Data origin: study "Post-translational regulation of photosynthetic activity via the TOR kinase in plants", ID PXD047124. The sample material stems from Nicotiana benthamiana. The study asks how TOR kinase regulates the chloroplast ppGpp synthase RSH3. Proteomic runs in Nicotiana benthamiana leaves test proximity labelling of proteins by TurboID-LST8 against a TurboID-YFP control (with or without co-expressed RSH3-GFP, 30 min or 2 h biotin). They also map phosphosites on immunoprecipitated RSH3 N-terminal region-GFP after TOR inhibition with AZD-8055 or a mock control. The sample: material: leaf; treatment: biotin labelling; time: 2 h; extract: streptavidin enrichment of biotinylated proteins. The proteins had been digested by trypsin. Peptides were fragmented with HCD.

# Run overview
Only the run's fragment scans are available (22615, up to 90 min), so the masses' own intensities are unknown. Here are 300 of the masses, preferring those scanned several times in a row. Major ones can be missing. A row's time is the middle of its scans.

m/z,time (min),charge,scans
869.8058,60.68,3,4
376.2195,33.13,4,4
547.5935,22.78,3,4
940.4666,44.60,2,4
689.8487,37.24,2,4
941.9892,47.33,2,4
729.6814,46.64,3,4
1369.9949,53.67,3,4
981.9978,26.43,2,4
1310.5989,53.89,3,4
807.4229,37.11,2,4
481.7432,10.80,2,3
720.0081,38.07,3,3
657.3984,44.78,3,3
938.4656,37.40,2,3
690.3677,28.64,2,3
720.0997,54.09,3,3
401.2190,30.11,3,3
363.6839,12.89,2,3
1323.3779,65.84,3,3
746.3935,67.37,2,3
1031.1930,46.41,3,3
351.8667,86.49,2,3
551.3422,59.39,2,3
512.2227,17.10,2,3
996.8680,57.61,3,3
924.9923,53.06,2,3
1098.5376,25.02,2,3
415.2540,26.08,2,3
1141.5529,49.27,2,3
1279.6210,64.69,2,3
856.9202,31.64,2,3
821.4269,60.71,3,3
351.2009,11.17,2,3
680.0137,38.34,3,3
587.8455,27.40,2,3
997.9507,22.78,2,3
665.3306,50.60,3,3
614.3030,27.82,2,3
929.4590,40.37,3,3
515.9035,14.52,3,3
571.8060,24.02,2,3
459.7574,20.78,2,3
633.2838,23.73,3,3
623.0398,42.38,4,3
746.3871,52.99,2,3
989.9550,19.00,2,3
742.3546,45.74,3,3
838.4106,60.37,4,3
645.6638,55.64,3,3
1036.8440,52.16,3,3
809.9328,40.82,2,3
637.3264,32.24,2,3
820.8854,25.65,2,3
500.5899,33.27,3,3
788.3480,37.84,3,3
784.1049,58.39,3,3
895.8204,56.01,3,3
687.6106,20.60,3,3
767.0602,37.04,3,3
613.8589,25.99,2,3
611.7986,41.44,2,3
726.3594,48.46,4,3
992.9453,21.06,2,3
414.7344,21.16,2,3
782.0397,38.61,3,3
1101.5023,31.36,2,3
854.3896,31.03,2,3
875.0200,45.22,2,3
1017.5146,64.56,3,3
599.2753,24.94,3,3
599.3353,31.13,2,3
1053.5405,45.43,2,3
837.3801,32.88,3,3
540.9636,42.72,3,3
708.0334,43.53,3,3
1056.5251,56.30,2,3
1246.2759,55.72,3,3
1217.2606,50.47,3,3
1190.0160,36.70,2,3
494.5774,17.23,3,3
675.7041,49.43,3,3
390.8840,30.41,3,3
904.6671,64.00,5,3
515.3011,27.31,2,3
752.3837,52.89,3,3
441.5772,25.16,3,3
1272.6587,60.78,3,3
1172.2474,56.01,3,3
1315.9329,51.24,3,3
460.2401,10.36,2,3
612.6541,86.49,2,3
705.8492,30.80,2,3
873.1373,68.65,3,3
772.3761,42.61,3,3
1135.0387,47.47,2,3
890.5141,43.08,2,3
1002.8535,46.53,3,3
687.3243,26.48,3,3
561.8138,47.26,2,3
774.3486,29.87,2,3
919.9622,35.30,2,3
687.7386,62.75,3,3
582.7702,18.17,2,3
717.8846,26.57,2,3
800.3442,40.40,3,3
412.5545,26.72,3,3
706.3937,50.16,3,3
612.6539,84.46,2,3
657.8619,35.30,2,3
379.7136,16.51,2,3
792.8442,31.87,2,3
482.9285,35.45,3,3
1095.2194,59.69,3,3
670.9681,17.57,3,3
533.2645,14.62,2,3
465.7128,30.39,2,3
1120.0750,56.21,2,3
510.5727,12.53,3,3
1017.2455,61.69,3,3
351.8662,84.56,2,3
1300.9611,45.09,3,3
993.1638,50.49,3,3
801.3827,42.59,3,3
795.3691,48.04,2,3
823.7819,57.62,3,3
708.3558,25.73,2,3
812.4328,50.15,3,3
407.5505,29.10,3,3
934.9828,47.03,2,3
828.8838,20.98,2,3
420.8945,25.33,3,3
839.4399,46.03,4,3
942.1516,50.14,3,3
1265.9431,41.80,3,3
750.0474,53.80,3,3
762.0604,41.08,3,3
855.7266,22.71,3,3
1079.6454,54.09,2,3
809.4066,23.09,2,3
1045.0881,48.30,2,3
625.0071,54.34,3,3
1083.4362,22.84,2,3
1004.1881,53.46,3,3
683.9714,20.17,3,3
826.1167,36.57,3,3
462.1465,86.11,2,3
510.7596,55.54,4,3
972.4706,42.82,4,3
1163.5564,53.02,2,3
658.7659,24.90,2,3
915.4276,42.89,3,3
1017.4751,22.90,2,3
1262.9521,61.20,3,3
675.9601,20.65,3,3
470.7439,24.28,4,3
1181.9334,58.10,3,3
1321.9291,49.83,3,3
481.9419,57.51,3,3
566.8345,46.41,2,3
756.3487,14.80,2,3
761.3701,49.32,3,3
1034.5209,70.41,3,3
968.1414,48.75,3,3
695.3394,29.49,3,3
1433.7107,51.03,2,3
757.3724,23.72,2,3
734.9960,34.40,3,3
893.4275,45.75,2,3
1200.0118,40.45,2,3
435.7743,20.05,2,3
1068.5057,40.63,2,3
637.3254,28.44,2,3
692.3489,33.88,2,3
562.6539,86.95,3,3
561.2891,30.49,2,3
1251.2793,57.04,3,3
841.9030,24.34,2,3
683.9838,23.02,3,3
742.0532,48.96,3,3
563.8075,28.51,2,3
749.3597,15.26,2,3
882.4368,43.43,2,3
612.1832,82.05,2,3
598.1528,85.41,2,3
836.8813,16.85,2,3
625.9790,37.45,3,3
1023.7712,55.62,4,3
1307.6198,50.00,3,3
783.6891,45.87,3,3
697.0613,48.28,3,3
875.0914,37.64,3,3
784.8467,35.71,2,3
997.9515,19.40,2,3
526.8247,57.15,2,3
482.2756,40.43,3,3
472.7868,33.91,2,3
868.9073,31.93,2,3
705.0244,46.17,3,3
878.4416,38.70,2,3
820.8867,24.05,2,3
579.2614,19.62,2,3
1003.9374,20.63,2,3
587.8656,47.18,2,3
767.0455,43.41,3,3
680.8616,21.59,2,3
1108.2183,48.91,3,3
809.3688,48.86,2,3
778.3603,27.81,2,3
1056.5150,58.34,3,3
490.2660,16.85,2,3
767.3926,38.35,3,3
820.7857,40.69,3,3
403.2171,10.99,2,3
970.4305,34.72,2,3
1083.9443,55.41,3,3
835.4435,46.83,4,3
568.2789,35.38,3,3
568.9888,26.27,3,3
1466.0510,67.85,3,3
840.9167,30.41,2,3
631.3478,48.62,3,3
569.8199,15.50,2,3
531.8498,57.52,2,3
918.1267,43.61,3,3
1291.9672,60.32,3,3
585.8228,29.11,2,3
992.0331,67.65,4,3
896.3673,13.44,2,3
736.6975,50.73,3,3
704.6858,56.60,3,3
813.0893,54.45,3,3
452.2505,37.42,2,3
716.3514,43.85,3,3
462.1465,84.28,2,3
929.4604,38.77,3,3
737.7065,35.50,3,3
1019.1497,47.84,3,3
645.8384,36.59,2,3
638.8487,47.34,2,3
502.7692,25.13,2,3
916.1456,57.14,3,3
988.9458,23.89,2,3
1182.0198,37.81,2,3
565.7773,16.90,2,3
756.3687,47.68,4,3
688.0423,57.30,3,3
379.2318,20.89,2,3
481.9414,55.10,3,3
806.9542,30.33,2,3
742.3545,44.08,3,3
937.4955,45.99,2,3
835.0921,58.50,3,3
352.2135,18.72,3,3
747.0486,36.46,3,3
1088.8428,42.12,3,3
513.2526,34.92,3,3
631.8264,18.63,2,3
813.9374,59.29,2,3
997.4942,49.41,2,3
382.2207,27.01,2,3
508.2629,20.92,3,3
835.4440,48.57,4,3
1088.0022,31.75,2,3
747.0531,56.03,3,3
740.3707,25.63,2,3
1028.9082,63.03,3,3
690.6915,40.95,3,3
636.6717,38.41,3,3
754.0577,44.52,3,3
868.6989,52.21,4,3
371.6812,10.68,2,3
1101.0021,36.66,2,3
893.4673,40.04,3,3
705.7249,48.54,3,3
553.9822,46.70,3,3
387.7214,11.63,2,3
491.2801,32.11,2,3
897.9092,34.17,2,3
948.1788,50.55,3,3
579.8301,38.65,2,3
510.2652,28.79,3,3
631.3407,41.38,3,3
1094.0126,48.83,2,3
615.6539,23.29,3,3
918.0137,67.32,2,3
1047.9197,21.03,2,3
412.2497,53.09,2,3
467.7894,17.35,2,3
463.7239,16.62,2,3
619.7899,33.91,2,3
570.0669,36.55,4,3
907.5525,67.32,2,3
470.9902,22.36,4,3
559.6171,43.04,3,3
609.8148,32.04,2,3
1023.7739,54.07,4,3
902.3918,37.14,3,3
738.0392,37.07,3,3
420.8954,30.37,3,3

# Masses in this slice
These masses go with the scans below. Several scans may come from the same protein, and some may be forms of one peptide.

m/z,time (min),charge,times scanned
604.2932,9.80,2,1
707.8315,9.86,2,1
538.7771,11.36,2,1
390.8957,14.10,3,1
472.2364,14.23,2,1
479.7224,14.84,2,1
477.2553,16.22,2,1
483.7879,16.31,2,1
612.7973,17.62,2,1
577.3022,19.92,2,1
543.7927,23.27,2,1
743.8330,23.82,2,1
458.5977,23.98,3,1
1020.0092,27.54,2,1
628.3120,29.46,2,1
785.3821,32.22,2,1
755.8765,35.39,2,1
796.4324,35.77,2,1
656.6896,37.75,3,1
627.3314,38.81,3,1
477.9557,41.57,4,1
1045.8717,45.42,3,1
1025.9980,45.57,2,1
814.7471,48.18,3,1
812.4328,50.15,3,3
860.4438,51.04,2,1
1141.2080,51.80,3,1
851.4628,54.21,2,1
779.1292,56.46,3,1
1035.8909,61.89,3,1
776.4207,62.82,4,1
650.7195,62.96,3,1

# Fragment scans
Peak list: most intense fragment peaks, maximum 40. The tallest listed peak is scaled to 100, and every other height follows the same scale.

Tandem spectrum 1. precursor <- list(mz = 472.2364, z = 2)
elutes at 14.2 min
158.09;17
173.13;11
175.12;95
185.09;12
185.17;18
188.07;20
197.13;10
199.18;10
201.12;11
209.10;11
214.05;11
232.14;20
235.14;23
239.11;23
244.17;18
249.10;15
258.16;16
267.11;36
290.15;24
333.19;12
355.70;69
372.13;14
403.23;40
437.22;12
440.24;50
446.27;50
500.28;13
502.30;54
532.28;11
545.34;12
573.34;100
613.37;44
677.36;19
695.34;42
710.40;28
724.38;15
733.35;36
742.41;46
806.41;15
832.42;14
Labelled peaks: 175.12 is y1 +R | 677.36 is y5 | 806.41 is y6 +E | 267.11 is b2 +HE | 158.09 is y1-NH3 | 258.16 is y2-CH4SO | 500.28 is y4-CH4SO | 613.37 is y5-CH4SO | 742.41 is y6-CH4SO | 249.10 is b2-H2O | 239.11 is a2 | 440.24 is precursor-CH4SO++
Plausible peptides:
- HELLEM[Oxidation]R, probability 95%
Protein: Clathrin heavy chain (LOC107815448, A0A1S4C6G3, Nicotiana tabacum)

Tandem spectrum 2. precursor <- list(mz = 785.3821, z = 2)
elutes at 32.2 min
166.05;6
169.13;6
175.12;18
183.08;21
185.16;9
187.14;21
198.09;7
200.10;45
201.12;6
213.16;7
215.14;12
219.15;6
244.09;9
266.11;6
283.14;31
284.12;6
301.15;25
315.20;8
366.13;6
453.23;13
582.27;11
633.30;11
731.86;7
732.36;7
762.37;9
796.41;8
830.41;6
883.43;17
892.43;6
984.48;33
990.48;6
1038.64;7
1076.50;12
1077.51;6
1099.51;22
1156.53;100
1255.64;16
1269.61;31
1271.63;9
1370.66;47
Labelled peaks: 175.12 is y1 +R | 453.23 is y3 +FM | 582.27 is y4 +E | 796.41 is y6 +TL | 883.43 is y7 +S | 984.48 is y8 +T | 1099.51 is y9 +D | 1156.53 is y10 +G | 1269.61 is y11 +L | 1370.66 is y12 +T | 200.10 is b2 +AQ | 301.15 is b3 +T | 183.08 is b2-NH3 | 283.14 is b3-H2O | 284.12 is b3-NH3 | 187.14 is internal-TL-CO | 215.14 is internal-TL
Plausible peptides:
- AQTLGDTSTLEFMR, probability 99%
Protein: Heat shock protein 81-1-like (LOC104218452, A0A1U7VZ16, Nicotiana sylvestris)

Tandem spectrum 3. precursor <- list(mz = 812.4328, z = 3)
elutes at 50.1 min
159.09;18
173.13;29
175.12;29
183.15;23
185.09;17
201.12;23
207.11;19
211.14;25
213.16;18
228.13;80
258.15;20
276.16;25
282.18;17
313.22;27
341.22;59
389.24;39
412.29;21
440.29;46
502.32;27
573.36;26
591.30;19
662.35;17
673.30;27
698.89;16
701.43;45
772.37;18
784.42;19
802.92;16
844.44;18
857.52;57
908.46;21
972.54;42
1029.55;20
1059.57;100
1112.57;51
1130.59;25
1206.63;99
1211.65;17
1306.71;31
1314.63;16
Labelled peaks: 276.16 is y2 +EK | 389.24 is y3 +I | 502.32 is y4 +L | 573.36 is y5 +A | 701.43 is y6 +Q | 857.52 is y8 +GV | 972.54 is y9 +D | 1059.57 is y10 +S | 1206.63 is y11 +F | 228.13 is b3 +AGV | 341.22 is b4 +L | 440.29 is b5 +V | 1029.55 is b12 | 1130.59 is b13 +T | 258.15 is y2-H2O | 784.42 is b9-H2O | 1112.57 is b13-H2O | 1211.65 is b14-H2O | 313.22 is a4 | 412.29 is a5 | 173.13 is internal-TV-CO | 201.12 is internal-TV | 213.16 is internal-VL
Plausible peptides:
- AGVLVGTGM[Oxidation]GGLTVFSDGVQALIEK, probability 99%
Protein: 3-oxoacyl-[acyl-carrier-protein] synthase (LOC104215046, A0A1U7V4G0, Nicotiana sylvestris)

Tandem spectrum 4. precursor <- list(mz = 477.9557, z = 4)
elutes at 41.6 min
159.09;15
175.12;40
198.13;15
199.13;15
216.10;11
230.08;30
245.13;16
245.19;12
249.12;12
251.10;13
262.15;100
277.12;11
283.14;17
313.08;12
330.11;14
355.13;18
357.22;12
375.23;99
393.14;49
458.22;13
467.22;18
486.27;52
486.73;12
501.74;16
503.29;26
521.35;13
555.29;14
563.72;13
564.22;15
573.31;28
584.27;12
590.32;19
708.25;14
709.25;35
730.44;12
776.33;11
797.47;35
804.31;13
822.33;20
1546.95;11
Labelled peaks: no ion series assigned
Plausible peptides: unassigned

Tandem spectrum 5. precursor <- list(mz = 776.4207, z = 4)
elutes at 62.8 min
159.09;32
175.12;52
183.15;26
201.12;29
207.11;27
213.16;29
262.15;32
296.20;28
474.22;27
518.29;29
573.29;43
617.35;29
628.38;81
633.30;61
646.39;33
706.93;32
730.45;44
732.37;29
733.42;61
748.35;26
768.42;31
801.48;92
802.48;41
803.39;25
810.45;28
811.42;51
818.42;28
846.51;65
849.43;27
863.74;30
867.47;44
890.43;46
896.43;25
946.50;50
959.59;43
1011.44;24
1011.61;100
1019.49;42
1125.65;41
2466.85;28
Labelled peaks: 175.12 is y1 +R | 518.29 is y4 +TEL | 617.35 is y5 +V | 730.45 is y6 +I | 801.48 is y7 +A | 1011.61 is y9 +PI | 1125.65 is y10 +N | 748.35 is b7 | 946.50 is b9 +VV | 207.11 is a2
Plausible peptides:
- SFAEALEVVPYTLAENAGLNPIAIVTELR as its M+2 isotope, probability 85%
Protein: T-complex protein 1 subunit delta (LOC104243665, A0A1U7Y5F3, Nicotiana sylvestris)

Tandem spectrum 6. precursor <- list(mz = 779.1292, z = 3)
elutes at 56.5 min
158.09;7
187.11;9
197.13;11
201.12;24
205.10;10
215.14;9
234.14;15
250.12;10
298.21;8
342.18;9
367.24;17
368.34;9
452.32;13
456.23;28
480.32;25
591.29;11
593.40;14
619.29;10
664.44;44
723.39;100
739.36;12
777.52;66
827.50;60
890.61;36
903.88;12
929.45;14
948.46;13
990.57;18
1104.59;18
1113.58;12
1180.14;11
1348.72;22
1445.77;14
Labelled peaks: 234.14 is y2 +SK | 827.50 is y8 | 990.57 is y9 +Y | 1104.59 is y10 +N | 1348.72 is y12 +PF | 1445.77 is y13 +P | 723.39 is y13++ | 480.32 is b5 | 593.40 is b6 +I | 777.52 is b8 +LA | 890.61 is b9 +I | 452.32 is a5 | 187.11 is internal-VS | 197.13 is internal-PV | 298.21 is internal-ILA | 342.18 is internal-PPF | 367.24 is internal-PLGV | 456.23 is internal-PPFN
Plausible peptides:
- IPLGVILAIPPFNYPVNLAVSK, probability 90%
Protein: NADP-dependent glyceraldehyde-3-phosphate dehydrogenase (LOC104246220, A0A1U7Y831, Nicotiana sylvestris)

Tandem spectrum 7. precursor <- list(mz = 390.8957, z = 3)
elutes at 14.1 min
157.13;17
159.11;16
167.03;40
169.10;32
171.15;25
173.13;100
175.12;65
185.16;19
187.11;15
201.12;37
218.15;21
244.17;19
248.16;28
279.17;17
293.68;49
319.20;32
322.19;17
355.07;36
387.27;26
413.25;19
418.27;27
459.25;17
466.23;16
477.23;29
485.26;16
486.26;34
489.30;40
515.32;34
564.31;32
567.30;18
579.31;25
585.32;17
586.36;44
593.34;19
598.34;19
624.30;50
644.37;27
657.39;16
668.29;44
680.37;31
Labelled peaks: 248.16 is y2 +TK | 319.20 is y3 +A | 418.27 is y4 +V | 489.30 is y5 +A | 586.36 is y6 +P | 293.68 is y6++ | 486.26 is b4 | 585.32 is b5 +V | 201.12 is y4-NH3++
Plausible peptides:
- VKEEVPAVATK, probability 99%
Protein: Protein BOBBER 1 (LOC107775992, A0A1S3YGN1, Nicotiana tabacum)

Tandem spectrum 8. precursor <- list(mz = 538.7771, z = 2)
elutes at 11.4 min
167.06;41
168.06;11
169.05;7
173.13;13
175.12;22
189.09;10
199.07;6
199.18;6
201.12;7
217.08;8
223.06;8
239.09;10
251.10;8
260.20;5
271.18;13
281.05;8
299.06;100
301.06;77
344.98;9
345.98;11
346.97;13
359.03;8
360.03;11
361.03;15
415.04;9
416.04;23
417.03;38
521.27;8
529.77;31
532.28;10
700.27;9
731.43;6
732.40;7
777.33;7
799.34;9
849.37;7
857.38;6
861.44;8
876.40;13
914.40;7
Labelled peaks: 260.20 is y2 +IK | 731.43 is y6 | 217.08 is b2 +ES | 199.07 is b2-H2O | 700.27 is b6-H2O | 799.34 is b7-H2O | 189.09 is a2 | 529.77 is precursor-H2O++
Plausible peptides:
- ESEEKDVIK, probability 90%
Protein: Clathrin heavy chain (LOC107815448, A0A1S4C6G3, Nicotiana tabacum)

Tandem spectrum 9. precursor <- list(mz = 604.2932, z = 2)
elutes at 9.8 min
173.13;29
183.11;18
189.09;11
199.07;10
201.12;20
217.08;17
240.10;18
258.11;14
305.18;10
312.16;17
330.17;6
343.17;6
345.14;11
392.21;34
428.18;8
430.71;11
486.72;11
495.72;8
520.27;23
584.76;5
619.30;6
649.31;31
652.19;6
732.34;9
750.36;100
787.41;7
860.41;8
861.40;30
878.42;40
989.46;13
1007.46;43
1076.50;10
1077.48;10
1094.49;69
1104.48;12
Labelled peaks: 305.18 is y3 +SAK | 392.21 is y4 +S | 520.27 is y5 +Q | 649.31 is y6 +E | 750.36 is y7 +T | 878.42 is y8 +Q | 1007.46 is y9 +E | 1094.49 is y10 +S | 201.12 is b2 +LS | 330.17 is b3 +E | 860.41 is y8-H2O | 861.40 is y8-NH3 | 430.71 is y8-H2O++ | 989.46 is y9-H2O | 495.72 is y9-NH3++ | 1076.50 is y10-H2O | 1077.48 is y10-NH3 | 183.11 is b2-H2O | 312.16 is b3-H2O | 173.13 is a2 | 189.09 is internal-SE-CO | 199.07 is internal-SE-H2O | 217.08 is internal-SE | 240.10 is internal-EQ-H2O | 258.11 is internal-EQ | 345.14 is internal-SEQ
Plausible peptides:
- LSEQTEQSSAK, probability 99%
Protein: Phototropin-2-like isoform X1 (LOC107764484, A0AC58TBF2, Nicotiana tabacum)

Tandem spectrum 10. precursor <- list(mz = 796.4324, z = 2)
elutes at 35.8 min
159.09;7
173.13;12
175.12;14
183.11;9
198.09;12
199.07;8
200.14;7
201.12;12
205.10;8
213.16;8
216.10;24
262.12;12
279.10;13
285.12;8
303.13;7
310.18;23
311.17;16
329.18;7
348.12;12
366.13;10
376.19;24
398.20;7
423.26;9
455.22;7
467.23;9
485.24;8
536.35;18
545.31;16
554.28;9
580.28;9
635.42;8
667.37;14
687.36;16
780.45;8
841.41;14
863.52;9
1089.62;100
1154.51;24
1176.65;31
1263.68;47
Labelled peaks: 310.18 is y2 +YK | 423.26 is y3 +L | 536.35 is y4 +L | 635.42 is y5 +V | 863.52 is y7 +DL | 1089.62 is y9 +PE | 545.31 is y9++ | 1176.65 is y10 +S | 1263.68 is y11 +S | 201.12 is b2 +LS | 329.18 is b3 +Q | 687.36 is y12-H2O++ | 183.11 is b2-H2O | 311.17 is b3-H2O | 398.20 is b4-H2O | 485.24 is b5-H2O | 173.13 is a2 | 198.09 is internal-SQ-H2O | 213.16 is internal-LV | 216.10 is internal-SQ | 285.12 is internal-SQS-H2O | 303.13 is internal-SQS | 455.22 is internal-PEDL | 554.28 is internal-PEDLV | 667.37 is internal-PEDLVL
Plausible peptides:
- LSQSSPEDLVLLYK, probability 99%
Protein: Uncharacterized protein isoform X1 (LOC107809155, A0A1S4BK87, Nicotiana tabacum)

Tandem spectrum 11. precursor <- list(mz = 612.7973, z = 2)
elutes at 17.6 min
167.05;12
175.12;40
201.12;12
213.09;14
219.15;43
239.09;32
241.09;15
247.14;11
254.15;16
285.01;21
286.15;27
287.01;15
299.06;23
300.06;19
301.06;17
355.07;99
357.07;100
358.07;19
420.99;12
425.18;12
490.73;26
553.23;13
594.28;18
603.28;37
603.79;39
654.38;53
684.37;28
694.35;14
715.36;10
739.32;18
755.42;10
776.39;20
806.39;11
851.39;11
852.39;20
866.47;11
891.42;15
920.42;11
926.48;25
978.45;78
Labelled peaks: 175.12 is y1 +R | 776.39 is y7 | 891.42 is y8 +D | 978.45 is y9 +S | 247.14 is b2 +VF | 851.39 is b8 | 219.15 is a2 | 603.79 is precursor-H2O++
Plausible peptides:
- VFSDSDSIQAR, probability 99%
Protein: Vacuolar protein sorting-associated protein 51 homolog (LOC104238010, A0A1U7XLS8, Nicotiana sylvestris)

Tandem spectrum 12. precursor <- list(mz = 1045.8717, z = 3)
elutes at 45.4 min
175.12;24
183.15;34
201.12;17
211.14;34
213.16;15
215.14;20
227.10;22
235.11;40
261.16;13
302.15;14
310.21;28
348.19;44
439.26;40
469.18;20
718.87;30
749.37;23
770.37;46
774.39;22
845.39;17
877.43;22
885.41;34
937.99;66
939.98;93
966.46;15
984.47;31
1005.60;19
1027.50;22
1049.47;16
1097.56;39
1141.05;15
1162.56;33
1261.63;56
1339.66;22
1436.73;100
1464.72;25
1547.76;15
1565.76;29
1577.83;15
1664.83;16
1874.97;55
Labelled peaks: 261.16 is y2 +NK | 770.37 is y7 | 885.41 is y8 +D | 984.47 is y9 +V | 1097.56 is y10 +L | 1436.73 is y13 +PEI | 718.87 is y13++ | 1664.83 is y15 +VE | 1874.97 is y17 +PI | 937.99 is y17++ | 235.11 is b2 +YA | 348.19 is b3 +I | 749.37 is b6 +IC[Carbamidomethyl]Q | 877.43 is b7 +Q | 1049.47 is b9 +N[Deamidated]G | 1162.56 is b10 +L | 1261.63 is b11 +V | 966.46 is y9-H2O | 1547.76 is y14-H2O | 774.39 is y14-H2O++ | 183.15 is internal-PI-CO | 211.14 is internal-PI | 213.16 is internal-LV | 227.10 is internal-EP | 310.21 is internal-LVP | 439.26 is internal-PIVE
Plausible peptides:
- YAIIC[Carbamidomethyl]QQN[Deamidated]GLVPIVEPEILVDGSHDINK, probability 90%
Protein: Fructose-bisphosphate aldolase (LOC104236811, A0A1U7XHJ7, Nicotiana sylvestris)

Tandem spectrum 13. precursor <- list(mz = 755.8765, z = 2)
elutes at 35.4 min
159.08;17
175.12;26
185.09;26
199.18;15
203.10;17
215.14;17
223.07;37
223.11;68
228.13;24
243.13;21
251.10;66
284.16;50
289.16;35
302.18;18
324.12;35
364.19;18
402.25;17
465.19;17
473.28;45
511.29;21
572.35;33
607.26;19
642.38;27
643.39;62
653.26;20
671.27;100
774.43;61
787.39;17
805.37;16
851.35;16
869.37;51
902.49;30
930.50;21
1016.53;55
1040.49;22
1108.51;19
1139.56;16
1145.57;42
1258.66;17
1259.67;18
Labelled peaks: 223.07 is y2 +M[Oxidation]G | 324.12 is y3 +T | 671.27 is y6 +PSY | 869.37 is y8 +PT | 203.10 is b2 +TT | 642.38 is b6 | 159.08 is y2-CH4SO | 653.26 is y6-H2O | 805.37 is y8-CH4SO | 851.35 is y8-H2O | 185.09 is b2-H2O | 284.16 is b3-H2O | 511.29 is b5-H2O
Plausible peptides:
- TTVINLPTPSYTM[Oxidation]G, probability 90%
Protein: NADP-dependent glyceraldehyde-3-phosphate dehydrogenase (LOC104246220, A0A1U7Y831, Nicotiana sylvestris)

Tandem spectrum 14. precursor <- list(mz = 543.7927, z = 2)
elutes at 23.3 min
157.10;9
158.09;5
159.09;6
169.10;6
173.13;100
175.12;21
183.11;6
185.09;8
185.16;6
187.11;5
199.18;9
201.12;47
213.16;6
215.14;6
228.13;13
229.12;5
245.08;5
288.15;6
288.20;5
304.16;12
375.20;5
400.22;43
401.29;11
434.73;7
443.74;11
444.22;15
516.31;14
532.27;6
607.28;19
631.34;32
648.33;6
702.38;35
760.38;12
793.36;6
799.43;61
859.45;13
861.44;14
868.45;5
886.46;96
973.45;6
Labelled peaks: 175.12 is y1 +R | 288.20 is y2 +L | 401.29 is y3 +I | 516.31 is y4 +D | 631.34 is y5 +D | 702.38 is y6 +A | 799.43 is y7 +P | 400.22 is y7++ | 886.46 is y8 +S | 443.74 is y8++ | 201.12 is b2 +TV | 288.15 is b3 +S | 158.09 is y1-NH3 | 868.45 is y8-H2O | 434.73 is y8-H2O++ | 183.11 is b2-H2O | 173.13 is a2 | 157.10 is internal-SP-CO | 169.10 is internal-PA | 185.09 is internal-SP | 187.11 is internal-VS | 229.12 is internal-DI
Plausible peptides:
- TVSPADDILR, probability 99%
Protein: Coatomer subunit alpha (LOC104241265, A0A1U7XY02, Nicotiana sylvestris)

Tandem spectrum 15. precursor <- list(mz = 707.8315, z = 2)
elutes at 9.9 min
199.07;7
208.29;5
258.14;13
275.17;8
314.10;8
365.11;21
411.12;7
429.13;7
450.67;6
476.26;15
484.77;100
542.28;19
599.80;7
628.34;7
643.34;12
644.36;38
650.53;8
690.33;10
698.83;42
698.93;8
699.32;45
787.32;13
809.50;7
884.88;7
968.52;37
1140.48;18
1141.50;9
Labelled peaks: 275.17 is y2 +QK | 628.34 is y5 +PQQ | 968.52 is y8 +PSR | 484.77 is y8++ | 542.28 is y9++ +D | 599.80 is y10++ +D | 787.32 is b7 | 1140.48 is b10 +PQQ | 258.14 is y2-NH3 | 476.26 is y8-NH3++ | 199.07 is b2-H2O | 314.10 is b3-H2O | 429.13 is b4-H2O | 698.83 is precursor-H2O++ | 699.32 is precursor-NH3++
Plausible peptides:
- ESDDPSRPQQQK, probability 90%
Protein: Elongation factor Ts, mitochondrial (LOC104245598, A0A1U7Y8T5, Nicotiana sylvestris)

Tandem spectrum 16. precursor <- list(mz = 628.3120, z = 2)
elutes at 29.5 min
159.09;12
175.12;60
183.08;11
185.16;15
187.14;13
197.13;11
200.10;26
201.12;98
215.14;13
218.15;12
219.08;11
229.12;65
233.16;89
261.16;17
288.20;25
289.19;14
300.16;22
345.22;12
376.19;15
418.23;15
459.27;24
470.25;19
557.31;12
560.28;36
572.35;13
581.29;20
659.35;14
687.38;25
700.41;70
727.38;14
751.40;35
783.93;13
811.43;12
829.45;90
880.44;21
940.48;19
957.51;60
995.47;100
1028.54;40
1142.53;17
Labelled peaks: 218.15 is y2 +AK | 289.19 is y3 +A | 418.23 is y4 +E | 581.29 is y5 +Y | 751.40 is y7 +GL | 880.44 is y8 +E | 995.47 is y9 +D | 1142.53 is y10 +F | 261.16 is b2 +LF | 376.19 is b3 +D | 201.12 is y2-NH3 | 233.16 is a2 | 300.16 is internal-EGL
Plausible peptides:
- LFDEGLYEAAK, probability 99%
Protein: a variant or close relative of Clathrin heavy chain (LOC107815448, A0A1S4C6G3, Nicotiana tabacum)

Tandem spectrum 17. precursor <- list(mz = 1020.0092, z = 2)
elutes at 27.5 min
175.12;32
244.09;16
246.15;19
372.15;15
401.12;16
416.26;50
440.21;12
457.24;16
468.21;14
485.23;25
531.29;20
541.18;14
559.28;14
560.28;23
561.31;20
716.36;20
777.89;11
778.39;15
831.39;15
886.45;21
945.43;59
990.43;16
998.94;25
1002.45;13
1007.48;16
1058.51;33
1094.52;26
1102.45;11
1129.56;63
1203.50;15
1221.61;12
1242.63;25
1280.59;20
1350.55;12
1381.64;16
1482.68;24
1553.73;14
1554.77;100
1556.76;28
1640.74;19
Labelled peaks: 175.12 is y1 +R | 246.15 is y2 +A | 416.26 is y4 +GL | 531.29 is y5 +N[Deamidated] | 716.36 is y7 +NA | 831.39 is y8 +D | 945.43 is y9 +N | 1058.51 is y10 +I | 1129.56 is y11 +A | 1242.63 is y12 +L | 1554.77 is y15 +PSQ | 777.89 is y15++ | 485.23 is b5 | 468.21 is b5-NH3 | 457.24 is a5 | 244.09 is internal-NE | 372.15 is internal-GANE | 778.39 is y15++ isotope
Plausible peptides:
- IGANEPSQLAINDNAN[Deamidated]GLAR, probability 99%
Protein: a variant or close relative of Fructose-bisphosphate aldolase (LOC104236811, A0A1U7XHJ7, Nicotiana sylvestris)

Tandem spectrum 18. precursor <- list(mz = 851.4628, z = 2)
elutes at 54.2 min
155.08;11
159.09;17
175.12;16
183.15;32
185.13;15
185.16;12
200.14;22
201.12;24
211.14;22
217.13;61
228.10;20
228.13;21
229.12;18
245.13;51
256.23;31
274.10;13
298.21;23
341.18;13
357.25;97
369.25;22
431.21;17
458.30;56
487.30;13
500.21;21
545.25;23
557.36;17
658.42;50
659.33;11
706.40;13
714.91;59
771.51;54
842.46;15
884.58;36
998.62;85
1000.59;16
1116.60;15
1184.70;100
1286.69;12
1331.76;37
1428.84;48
Labelled peaks: no ion series assigned
Plausible peptides: not identified

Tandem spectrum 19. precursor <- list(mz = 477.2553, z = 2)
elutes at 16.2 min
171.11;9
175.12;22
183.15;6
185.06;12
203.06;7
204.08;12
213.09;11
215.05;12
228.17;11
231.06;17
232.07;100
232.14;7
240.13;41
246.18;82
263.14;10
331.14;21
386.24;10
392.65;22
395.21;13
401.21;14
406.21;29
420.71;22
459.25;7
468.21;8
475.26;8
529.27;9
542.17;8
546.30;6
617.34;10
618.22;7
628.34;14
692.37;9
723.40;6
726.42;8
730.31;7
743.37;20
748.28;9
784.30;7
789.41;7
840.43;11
Labelled peaks: 175.12 is y1 +R | 401.21 is y3 +PE | 529.27 is y4 +Q | 628.34 is y5 +V | 743.37 is y6 +D | 840.43 is y7 +P | 420.71 is y7++ | 183.15 is a2
Plausible peptides:
- LPDVQPER, probability 99%
Protein: Acyl-CoA dehydrogenase family member 10 (LOC104213400, A0A1U7VH76, Nicotiana sylvestris)

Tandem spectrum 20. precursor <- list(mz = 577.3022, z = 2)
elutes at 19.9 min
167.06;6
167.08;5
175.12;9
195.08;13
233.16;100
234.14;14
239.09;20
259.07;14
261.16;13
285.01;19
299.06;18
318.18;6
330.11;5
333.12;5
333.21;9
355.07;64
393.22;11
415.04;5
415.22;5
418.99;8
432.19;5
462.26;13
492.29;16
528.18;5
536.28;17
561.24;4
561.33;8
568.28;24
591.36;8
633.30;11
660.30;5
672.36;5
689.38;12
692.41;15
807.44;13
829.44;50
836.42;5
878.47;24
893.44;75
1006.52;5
Labelled peaks: 234.14 is y2 +SK | 333.21 is y3 +V | 462.26 is y4 +E | 561.33 is y5 +V | 689.38 is y6 +Q | 836.42 is y7 +M[Oxidation] | 893.44 is y8 +G | 1006.52 is y9 +I | 261.16 is b2 +FI | 318.18 is b3 +G | 672.36 is y6-NH3 | 829.44 is y8-CH4SO | 233.16 is a2 | 333.12 is internal-GM[Oxidation]Q | 432.19 is internal-GM[Oxidation]QV
Plausible peptides:
- FIGM[Oxidation]QVEVSK, probability 99%
Protein: Phototropin-2-like isoform X1 (LOC107764484, A0AC58TBF2, Nicotiana tabacum)

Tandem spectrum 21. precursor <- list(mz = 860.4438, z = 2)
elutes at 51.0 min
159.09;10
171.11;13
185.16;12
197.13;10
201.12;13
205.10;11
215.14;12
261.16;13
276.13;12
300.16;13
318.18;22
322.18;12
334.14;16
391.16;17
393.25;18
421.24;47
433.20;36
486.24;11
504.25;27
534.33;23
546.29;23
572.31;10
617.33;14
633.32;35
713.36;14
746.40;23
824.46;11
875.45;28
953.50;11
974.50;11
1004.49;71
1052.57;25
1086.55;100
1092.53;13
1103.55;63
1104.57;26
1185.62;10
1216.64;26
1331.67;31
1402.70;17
Labelled peaks: 261.16 is y3 +GGK | 433.20 is y5 +GD | 546.29 is y6 +L | 633.32 is y7 +S | 746.40 is y8 +I | 875.45 is y9 +E | 1004.49 is y10 +E | 1103.55 is y11 +V | 1216.64 is y12 +L | 1331.67 is y13 +D | 1402.70 is y14 +A | 171.11 is b2 +LG | 318.18 is b3 +F | 504.25 is b5 +AD | 617.33 is b6 +L | 486.24 is b5-H2O | 201.12 is internal-IS | 205.10 is internal-GF | 276.13 is internal-GFA | 300.16 is internal-ADL | 334.14 is internal-FAD | 391.16 is internal-GFAD
Plausible peptides:
- LGFADLVEEISLGDGGK, probability 99%
Protein: T-complex protein 1 subunit delta (LOC104243665, A0A1U7Y5F3, Nicotiana sylvestris)

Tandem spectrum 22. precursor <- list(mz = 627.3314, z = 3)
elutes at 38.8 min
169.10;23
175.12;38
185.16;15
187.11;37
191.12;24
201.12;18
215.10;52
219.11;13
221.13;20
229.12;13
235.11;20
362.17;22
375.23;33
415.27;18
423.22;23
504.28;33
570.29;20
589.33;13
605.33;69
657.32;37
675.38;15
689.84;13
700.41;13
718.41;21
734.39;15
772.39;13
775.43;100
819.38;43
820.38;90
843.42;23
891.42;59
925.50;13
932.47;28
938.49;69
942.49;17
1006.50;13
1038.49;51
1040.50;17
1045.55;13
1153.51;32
Labelled peaks: no ion series assigned
Plausible peptides: unknown

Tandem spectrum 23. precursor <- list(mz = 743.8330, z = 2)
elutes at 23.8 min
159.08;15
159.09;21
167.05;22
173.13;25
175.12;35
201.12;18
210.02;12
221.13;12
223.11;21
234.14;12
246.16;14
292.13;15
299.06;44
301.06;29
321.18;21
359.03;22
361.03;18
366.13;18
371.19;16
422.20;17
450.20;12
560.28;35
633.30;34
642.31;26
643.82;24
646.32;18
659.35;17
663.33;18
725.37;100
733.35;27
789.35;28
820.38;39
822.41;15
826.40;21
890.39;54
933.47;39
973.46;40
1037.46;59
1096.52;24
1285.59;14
Labelled peaks: 234.14 is y2 +SK | 321.18 is y3 +S | 642.31 is y6 +TGY | 789.35 is y7 +M[Oxidation] | 890.39 is y8 +T | 1037.46 is y9 +F | 159.08 is b2 +AS | 450.20 is b5 +SGF | 826.40 is y8-CH4SO | 973.46 is y9-CH4SO | 422.20 is a5 | 292.13 is internal-SGF
Plausible peptides:
- ASSGFFTM[Oxidation]TGYSSK, probability 99%
Protein: Phototropin-2-like isoform X1 (LOC107764484, A0AC58TBF2, Nicotiana tabacum)

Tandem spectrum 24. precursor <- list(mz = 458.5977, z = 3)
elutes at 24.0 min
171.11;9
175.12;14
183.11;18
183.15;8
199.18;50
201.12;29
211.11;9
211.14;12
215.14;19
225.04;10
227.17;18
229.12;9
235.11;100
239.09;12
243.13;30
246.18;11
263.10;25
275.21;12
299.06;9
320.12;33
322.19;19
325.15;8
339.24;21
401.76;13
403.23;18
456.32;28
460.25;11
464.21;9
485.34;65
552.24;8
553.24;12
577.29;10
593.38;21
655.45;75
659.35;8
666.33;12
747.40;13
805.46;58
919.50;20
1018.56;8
Labelled peaks: 246.18 is y2 +VK | 456.32 is y4 +PI | 593.38 is y5 +H | 805.46 is y7 +PD | 403.23 is y7++ | 919.50 is y8 +N | 460.25 is y8++ | 1018.56 is y9 +V | 227.17 is b2 +IL | 199.18 is a2 | 659.35 is internal-PDHPIV
Plausible peptides:
- ILEVNPDHPIVK, probability 99%
Protein: Heat shock protein 81-1-like (LOC104218452, A0A1U7VZ16, Nicotiana sylvestris)

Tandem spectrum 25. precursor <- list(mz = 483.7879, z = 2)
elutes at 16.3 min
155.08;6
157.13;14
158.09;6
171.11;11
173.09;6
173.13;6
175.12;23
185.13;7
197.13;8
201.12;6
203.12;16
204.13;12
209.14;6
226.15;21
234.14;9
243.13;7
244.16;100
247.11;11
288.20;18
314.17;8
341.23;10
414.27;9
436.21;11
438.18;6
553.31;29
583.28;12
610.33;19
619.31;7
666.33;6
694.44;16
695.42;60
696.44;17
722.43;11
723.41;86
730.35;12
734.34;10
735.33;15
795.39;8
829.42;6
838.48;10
Labelled peaks: 244.16 is y2 +PK | 414.27 is y4 +GL | 185.13 is b2 +AL | 341.23 is b3 +R | 553.31 is b5 +PN[Deamidated] | 610.33 is b6 +G | 723.41 is b7 +L | 226.15 is y2-H2O | 157.13 is a2 | 695.42 is a7 | 171.11 is internal-GL
Plausible peptides:
- ALRPN[Deamidated]GLPK, probability 95%
Protein: Phototropin-2-like isoform X1 (LOC107764484, A0AC58TBF2, Nicotiana tabacum)

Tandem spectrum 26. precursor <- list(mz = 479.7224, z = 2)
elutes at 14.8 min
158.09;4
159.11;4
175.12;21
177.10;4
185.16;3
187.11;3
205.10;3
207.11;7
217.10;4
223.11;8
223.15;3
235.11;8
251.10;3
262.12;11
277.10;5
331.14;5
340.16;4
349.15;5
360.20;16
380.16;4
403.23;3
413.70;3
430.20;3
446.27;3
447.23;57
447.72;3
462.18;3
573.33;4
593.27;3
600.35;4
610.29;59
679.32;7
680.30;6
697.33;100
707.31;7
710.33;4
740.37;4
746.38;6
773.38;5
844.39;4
Labelled peaks: 175.12 is y1 +R | 360.20 is y3 +GQ | 447.23 is y4 +S | 610.29 is y5 +Y | 697.33 is y6 +S | 844.39 is y7 +F | 262.12 is b3 +GGF | 349.15 is b4 +S | 158.09 is y1-NH3 | 430.20 is y4-NH3 | 593.27 is y5-NH3 | 679.32 is y6-H2O | 680.30 is y6-NH3 | 340.16 is y6-H2O++ | 413.70 is y7-H2O++ | 331.14 is b4-H2O | 177.10 is internal-GF-CO | 205.10 is internal-GF | 207.11 is internal-FS-CO | 217.10 is internal-FS-H2O | 223.11 is internal-SY-CO | 235.11 is internal-FS | 251.10 is internal-SY
Plausible peptides:
- GGFSYSGQR, probability 99%
Protein: NADP-dependent glyceraldehyde-3-phosphate dehydrogenase (LOC104246220, A0A1U7Y831, Nicotiana sylvestris)

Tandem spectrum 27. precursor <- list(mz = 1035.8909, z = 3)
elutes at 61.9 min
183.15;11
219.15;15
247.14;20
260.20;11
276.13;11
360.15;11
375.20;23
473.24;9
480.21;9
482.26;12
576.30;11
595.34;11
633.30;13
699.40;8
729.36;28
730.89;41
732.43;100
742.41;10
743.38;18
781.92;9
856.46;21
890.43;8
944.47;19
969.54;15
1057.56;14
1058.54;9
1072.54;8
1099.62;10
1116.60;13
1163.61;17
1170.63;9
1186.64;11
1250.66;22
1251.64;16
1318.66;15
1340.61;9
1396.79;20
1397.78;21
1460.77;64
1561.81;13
Labelled peaks: 260.20 is y2 +IK | 732.43 is y6 | 1163.61 is y10 | 1250.66 is y11 +S | 1460.77 is y13 +PL | 730.89 is y13++ | 1561.81 is y14 +T | 247.14 is b2 +VF | 375.20 is b3 +Q | 743.38 is b7 | 856.46 is b8 +I | 969.54 is b9 +L | 1116.60 is b10 +F | 1318.66 is b12 +SD | 1099.62 is y10-CH4SO | 1186.64 is b11-NH3 | 219.15 is a2 | 276.13 is internal-FQ | 360.15 is internal-PFD | 473.24 is internal-IPFD | 482.26 is internal-PDGVI | 595.34 is internal-PDGVIL
Plausible peptides:
- VFQPDGVILFSDILTPLSGM[Oxidation]NIPFDIIK, probability 90%
Protein: Uroporphyrinogen decarboxylase (LOC104225045, A0A1U7WKB1, Nicotiana sylvestris)

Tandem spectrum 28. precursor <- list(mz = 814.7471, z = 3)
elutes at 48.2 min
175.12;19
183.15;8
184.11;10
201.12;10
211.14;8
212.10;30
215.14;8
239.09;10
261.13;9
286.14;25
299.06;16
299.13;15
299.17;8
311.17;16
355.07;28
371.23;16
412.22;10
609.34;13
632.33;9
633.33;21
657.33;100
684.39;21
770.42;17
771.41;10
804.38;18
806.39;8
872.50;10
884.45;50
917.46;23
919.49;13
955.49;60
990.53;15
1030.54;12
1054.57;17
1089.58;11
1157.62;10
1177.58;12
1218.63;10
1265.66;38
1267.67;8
Labelled peaks: 175.12 is y1 +R | 657.33 is y6 | 770.42 is y7 +L | 884.45 is y8 +N | 955.49 is y9 +A | 1054.57 is y10 +V | 1265.66 is y12 +PN | 633.33 is y12++ | 286.14 is b3 +LGD | 804.38 is b7 | 917.46 is b8 +I | 1030.54 is b9 +L | 1177.58 is b10 +M[Oxidation] | 183.15 is internal-LP-CO | 184.11 is internal-PN-CO | 211.14 is internal-LP | 212.10 is internal-PN | 261.13 is internal-LM[Oxidation] | 299.17 is internal-ANL | 311.17 is internal-PNV | 609.34 is internal-PNVANL
Plausible peptides:
- LGDIEEFILM[Oxidation]PNVANLPNVGDR, probability 99%
Protein: Clathrin heavy chain (LOC107815448, A0A1S4C6G3, Nicotiana tabacum)

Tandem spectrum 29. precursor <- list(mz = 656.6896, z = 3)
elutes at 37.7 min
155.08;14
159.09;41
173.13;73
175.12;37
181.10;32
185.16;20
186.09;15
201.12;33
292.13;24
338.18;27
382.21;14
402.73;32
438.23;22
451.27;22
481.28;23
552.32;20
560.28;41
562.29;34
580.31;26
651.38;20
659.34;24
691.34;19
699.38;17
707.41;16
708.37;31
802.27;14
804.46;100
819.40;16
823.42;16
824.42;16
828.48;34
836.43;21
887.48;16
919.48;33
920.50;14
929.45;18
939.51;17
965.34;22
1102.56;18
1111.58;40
Labelled peaks: 438.23 is y4 | 707.41 is y7 +GVL | 804.46 is y8 +P | 402.73 is y8++ | 919.48 is y9 +D | 659.34 is y13++ | 382.21 is b4 | 481.28 is b5 +V | 552.32 is b6 +A | 651.38 is b7 +V | 292.13 is internal-FGS
Plausible peptides:
- LGPNVAVQGNVDPGVLFGSK, probability 90%
Protein: Uroporphyrinogen decarboxylase (LOC104225045, A0A1U7WKB1, Nicotiana sylvestris)

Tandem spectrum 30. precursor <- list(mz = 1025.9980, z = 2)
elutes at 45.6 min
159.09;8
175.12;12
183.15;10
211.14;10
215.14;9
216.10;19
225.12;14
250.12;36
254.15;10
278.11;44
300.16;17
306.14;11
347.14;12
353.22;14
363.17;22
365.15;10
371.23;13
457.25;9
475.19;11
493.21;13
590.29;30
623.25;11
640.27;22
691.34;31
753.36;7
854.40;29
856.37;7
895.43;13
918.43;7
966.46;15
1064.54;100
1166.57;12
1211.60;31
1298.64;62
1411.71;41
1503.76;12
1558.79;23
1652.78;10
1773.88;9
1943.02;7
Labelled peaks: 590.29 is y4 | 691.34 is y5 +T | 854.40 is y6 +Y | 1064.54 is y8 +PI | 1211.60 is y9 +F | 1298.64 is y10 +S | 1411.71 is y11 +I | 1558.79 is y12 +F | 1773.88 is y14 +SQ | 278.11 is b2 +NY | 365.15 is b3 +S | 493.21 is b4 +Q | 640.27 is b5 +F | 753.36 is b6 +I | 347.14 is b3-H2O | 475.19 is b4-H2O | 623.25 is b5-NH3 | 250.12 is a2 | 183.15 is internal-PI-CO | 211.14 is internal-PI | 216.10 is internal-SQ | 363.17 is internal-SQF | 159.09 is imm W
Plausible peptides:
- NYSQFISFPIYTWQEK, probability 99%
Protein: Heat shock protein 81-1-like (LOC104218452, A0A1U7VZ16, Nicotiana sylvestris)

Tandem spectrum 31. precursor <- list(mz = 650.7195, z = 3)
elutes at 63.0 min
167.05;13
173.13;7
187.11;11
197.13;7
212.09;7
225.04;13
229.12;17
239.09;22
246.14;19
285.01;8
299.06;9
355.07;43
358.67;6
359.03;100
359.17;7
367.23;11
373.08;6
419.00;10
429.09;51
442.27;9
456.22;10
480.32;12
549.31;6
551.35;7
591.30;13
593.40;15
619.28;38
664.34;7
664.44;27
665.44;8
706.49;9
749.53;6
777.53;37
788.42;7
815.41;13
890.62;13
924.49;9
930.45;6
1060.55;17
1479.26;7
Relative to scan 6, this peptide measures about 385.23 Da lighter. Shared peaks include scan 6's b5, b6, b8 and b9. Shifted by that mass: scan 6's y8 to 442.27 (y4 here), y13 to 1060.55 (y9 here).
Labelled peaks: 246.14 is y2 +NL | 442.27 is y4 +PV | 1060.55 is y9 | 480.32 is b5 | 593.40 is b6 +I | 706.49 is b7 +L | 777.53 is b8 +A | 890.62 is b9 +I | 229.12 is y2-NH3 | 749.53 is a8 | 359.17 is internal-PFN | 367.23 is internal-PLGV | 456.22 is internal-PPFN
Plausible peptides:
- IPLGVILAIPPFNYPVNL, probability 90%
Protein: NADP-dependent glyceraldehyde-3-phosphate dehydrogenase (LOC104246220, A0A1U7Y831, Nicotiana sylvestris)

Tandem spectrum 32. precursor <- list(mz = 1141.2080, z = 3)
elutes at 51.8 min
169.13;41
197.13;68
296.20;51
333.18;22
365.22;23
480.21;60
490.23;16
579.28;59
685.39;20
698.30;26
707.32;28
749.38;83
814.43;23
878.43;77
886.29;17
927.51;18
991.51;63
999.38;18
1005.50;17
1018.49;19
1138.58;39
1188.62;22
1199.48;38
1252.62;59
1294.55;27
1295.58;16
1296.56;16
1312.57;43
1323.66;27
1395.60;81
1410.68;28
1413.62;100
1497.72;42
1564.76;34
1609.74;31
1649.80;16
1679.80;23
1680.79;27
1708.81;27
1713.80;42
Labelled peaks: 333.18 is y3 +DAK | 480.21 is y4 +M[Oxidation] | 579.28 is y5 +V | 749.38 is y7 +GL | 878.43 is y8 +E | 991.51 is y9 +I | 1138.58 is y10 +F | 1252.62 is y11 +N | 1323.66 is y12 +A | 1410.68 is y13 +S | 1497.72 is y14 +S | 1713.80 is y16 +SE | 1199.48 is b11 | 1312.57 is b12 +I | 1413.62 is b13 +T | 1609.74 is b15 +PV | 1708.81 is b16 +V | 685.39 is y7-CH4SO | 814.43 is y8-CH4SO | 927.51 is y9-CH4SO | 1188.62 is y11-CH4SO | 1649.80 is y16-CH4SO | 197.13 is b2-H2O | 296.20 is b3-H2O | 1294.55 is b12-H2O | 1395.60 is b13-H2O
Plausible peptides:
- LTVGPPEDDC[Carbamidomethyl]DITPVVSESSANFIEGLVM[Oxidation]DAK, probability 99%
Protein: NADP-dependent glyceraldehyde-3-phosphate dehydrogenase (LOC104246220, A0A1U7Y831, Nicotiana sylvestris)

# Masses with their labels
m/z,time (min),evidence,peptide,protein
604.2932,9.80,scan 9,LSEQTEQSSAK,Phototropin-2-like isoform X1 (A0AC58TBF2)
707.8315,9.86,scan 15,ESDDPSRPQQQK,"Elongation factor Ts, mitochondrial (A0A1U7Y8T5)"
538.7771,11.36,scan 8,ESEEKDVIK,Clathrin heavy chain (A0A1S4C6G3)
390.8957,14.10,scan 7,VKEEVPAVATK,Protein BOBBER 1 (A0A1S3YGN1)
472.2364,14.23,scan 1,HELLEM[Oxidation]R,Clathrin heavy chain (A0A1S4C6G3)
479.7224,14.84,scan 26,GGFSYSGQR,NADP-dependent glyceraldehyde-3-phosphate dehydrogenase (A0A1U7Y831)
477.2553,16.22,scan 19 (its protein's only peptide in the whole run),LPDVQPER,Acyl-CoA dehydrogenase family member 10 (A0A1U7VH76) (rests on one peptide)
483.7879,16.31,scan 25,ALRPN[Deamidated]GLPK,Phototropin-2-like isoform X1 (A0AC58TBF2)
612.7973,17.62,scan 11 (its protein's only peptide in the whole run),VFSDSDSIQAR,Vacuolar protein sorting-associated protein 51 homolog (A0A1U7XLS8) (rests on one peptide)
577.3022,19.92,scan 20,FIGM[Oxidation]QVEVSK,Phototropin-2-like isoform X1 (A0AC58TBF2)
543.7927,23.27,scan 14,TVSPADDILR,Coatomer subunit alpha (A0A1U7XY02)
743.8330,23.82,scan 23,ASSGFFTM[Oxidation]TGYSSK,Phototropin-2-like isoform X1 (A0AC58TBF2)
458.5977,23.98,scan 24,ILEVNPDHPIVK,Heat shock protein 81-1-like (A0A1U7VZ16)
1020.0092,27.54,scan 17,IGANEPSQLAINDNAN[Deamidated]GLAR,a variant or close relative of Fructose-bisphosphate aldolase (A0A1U7XHJ7)
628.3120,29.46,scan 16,LFDEGLYEAAK,a variant or close relative of Clathrin heavy chain (A0A1S4C6G3)
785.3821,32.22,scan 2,AQTLGDTSTLEFMR,Heat shock protein 81-1-like (A0A1U7VZ16)
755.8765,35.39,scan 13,TTVINLPTPSYTM[Oxidation]G,NADP-dependent glyceraldehyde-3-phosphate dehydrogenase (A0A1U7Y831)
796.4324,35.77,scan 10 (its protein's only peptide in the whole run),LSQSSPEDLVLLYK,Uncharacterized protein isoform X1 (A0A1S4BK87) (rests on one peptide)
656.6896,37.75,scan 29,LGPNVAVQGNVDPGVLFGSK,Uroporphyrinogen decarboxylase (A0A1U7WKB1)
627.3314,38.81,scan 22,unknown,-
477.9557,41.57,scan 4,unknown,-
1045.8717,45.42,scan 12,YAIIC[Carbamidomethyl]QQN[Deamidated]GLVPIVEPEILVDGSHDINK,Fructose-bisphosphate aldolase (A0A1U7XHJ7)
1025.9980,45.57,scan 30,NYSQFISFPIYTWQEK,Heat shock protein 81-1-like (A0A1U7VZ16)
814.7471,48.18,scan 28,LGDIEEFILM[Oxidation]PNVANLPNVGDR,Clathrin heavy chain (A0A1S4C6G3)
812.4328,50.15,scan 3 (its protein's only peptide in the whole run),AGVLVGTGM[Oxidation]GGLTVFSDGVQALIEK,3-oxoacyl-[acyl-carrier-protein] synthase (A0A1U7V4G0) (rests on one peptide)
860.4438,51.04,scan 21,LGFADLVEEISLGDGGK,T-complex protein 1 subunit delta (A0A1U7Y5F3)
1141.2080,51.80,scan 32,LTVGPPEDDC[Carbamidomethyl]DITPVVSESSANFIEGLVM[Oxidation]DAK,NADP-dependent glyceraldehyde-3-phosphate dehydrogenase (A0A1U7Y831)
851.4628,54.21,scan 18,unknown,-
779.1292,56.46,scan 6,IPLGVILAIPPFNYPVNLAVSK,NADP-dependent glyceraldehyde-3-phosphate dehydrogenase (A0A1U7Y831)
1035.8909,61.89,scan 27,VFQPDGVILFSDILTPLSGM[Oxidation]NIPFDIIK,Uroporphyrinogen decarboxylase (A0A1U7WKB1)
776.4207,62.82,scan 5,SFAEALEVVPYTLAENAGLNPIAIVTELR as its M+2 isotope,T-complex protein 1 subunit delta (A0A1U7Y5F3)
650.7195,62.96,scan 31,IPLGVILAIPPFNYPVNL,NADP-dependent glyceraldehyde-3-phosphate dehydrogenase (A0A1U7Y831)

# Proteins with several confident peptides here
- Scans 1, 8, 16 and 28: 4 peptides of Clathrin heavy chain (LOC107815448, A0A1S4C6G3, Nicotiana tabacum) or of its close relatives.
- Scans 2, 24 and 30: 3 peptides of Heat shock protein 81-1-like (LOC104218452, A0A1U7VZ16, Nicotiana sylvestris). These scans cover residues 286-301, 669-682 and 686-697 of its 798 residues.
- Scans 5 and 21: 2 peptides of T-complex protein 1 subunit delta (LOC104243665, A0A1U7Y5F3, Nicotiana sylvestris). These scans cover residues 355-371 and 452-480 of its 538 residues.
- Scans 6, 13, 26, 31 and 32: 5 peptides of NADP-dependent glyceraldehyde-3-phosphate dehydrogenase (LOC104246220, A0A1U7Y831, Nicotiana sylvestris). These scans cover residues 157-178, 289-297, 325-356 and 483-496 of its 496 residues.
- Scans 9, 20, 23 and 25: 4 peptides of Phototropin-2-like isoform X1 (LOC107764484, A0AC58TBF2, Nicotiana tabacum). These scans cover residues 182-195, 261-270, 279-287 and 556-566 of its 986 residues.
- Scans 12 and 17: 2 peptides of Fructose-bisphosphate aldolase (LOC104236811, A0A1U7XHJ7, Nicotiana sylvestris) or of its close relatives.
- Scans 27 and 29: 2 peptides of Uroporphyrinogen decarboxylase (LOC104225045, A0A1U7WKB1, Nicotiana sylvestris). These scans cover residues 112-139 and 326-345 of its 393 residues.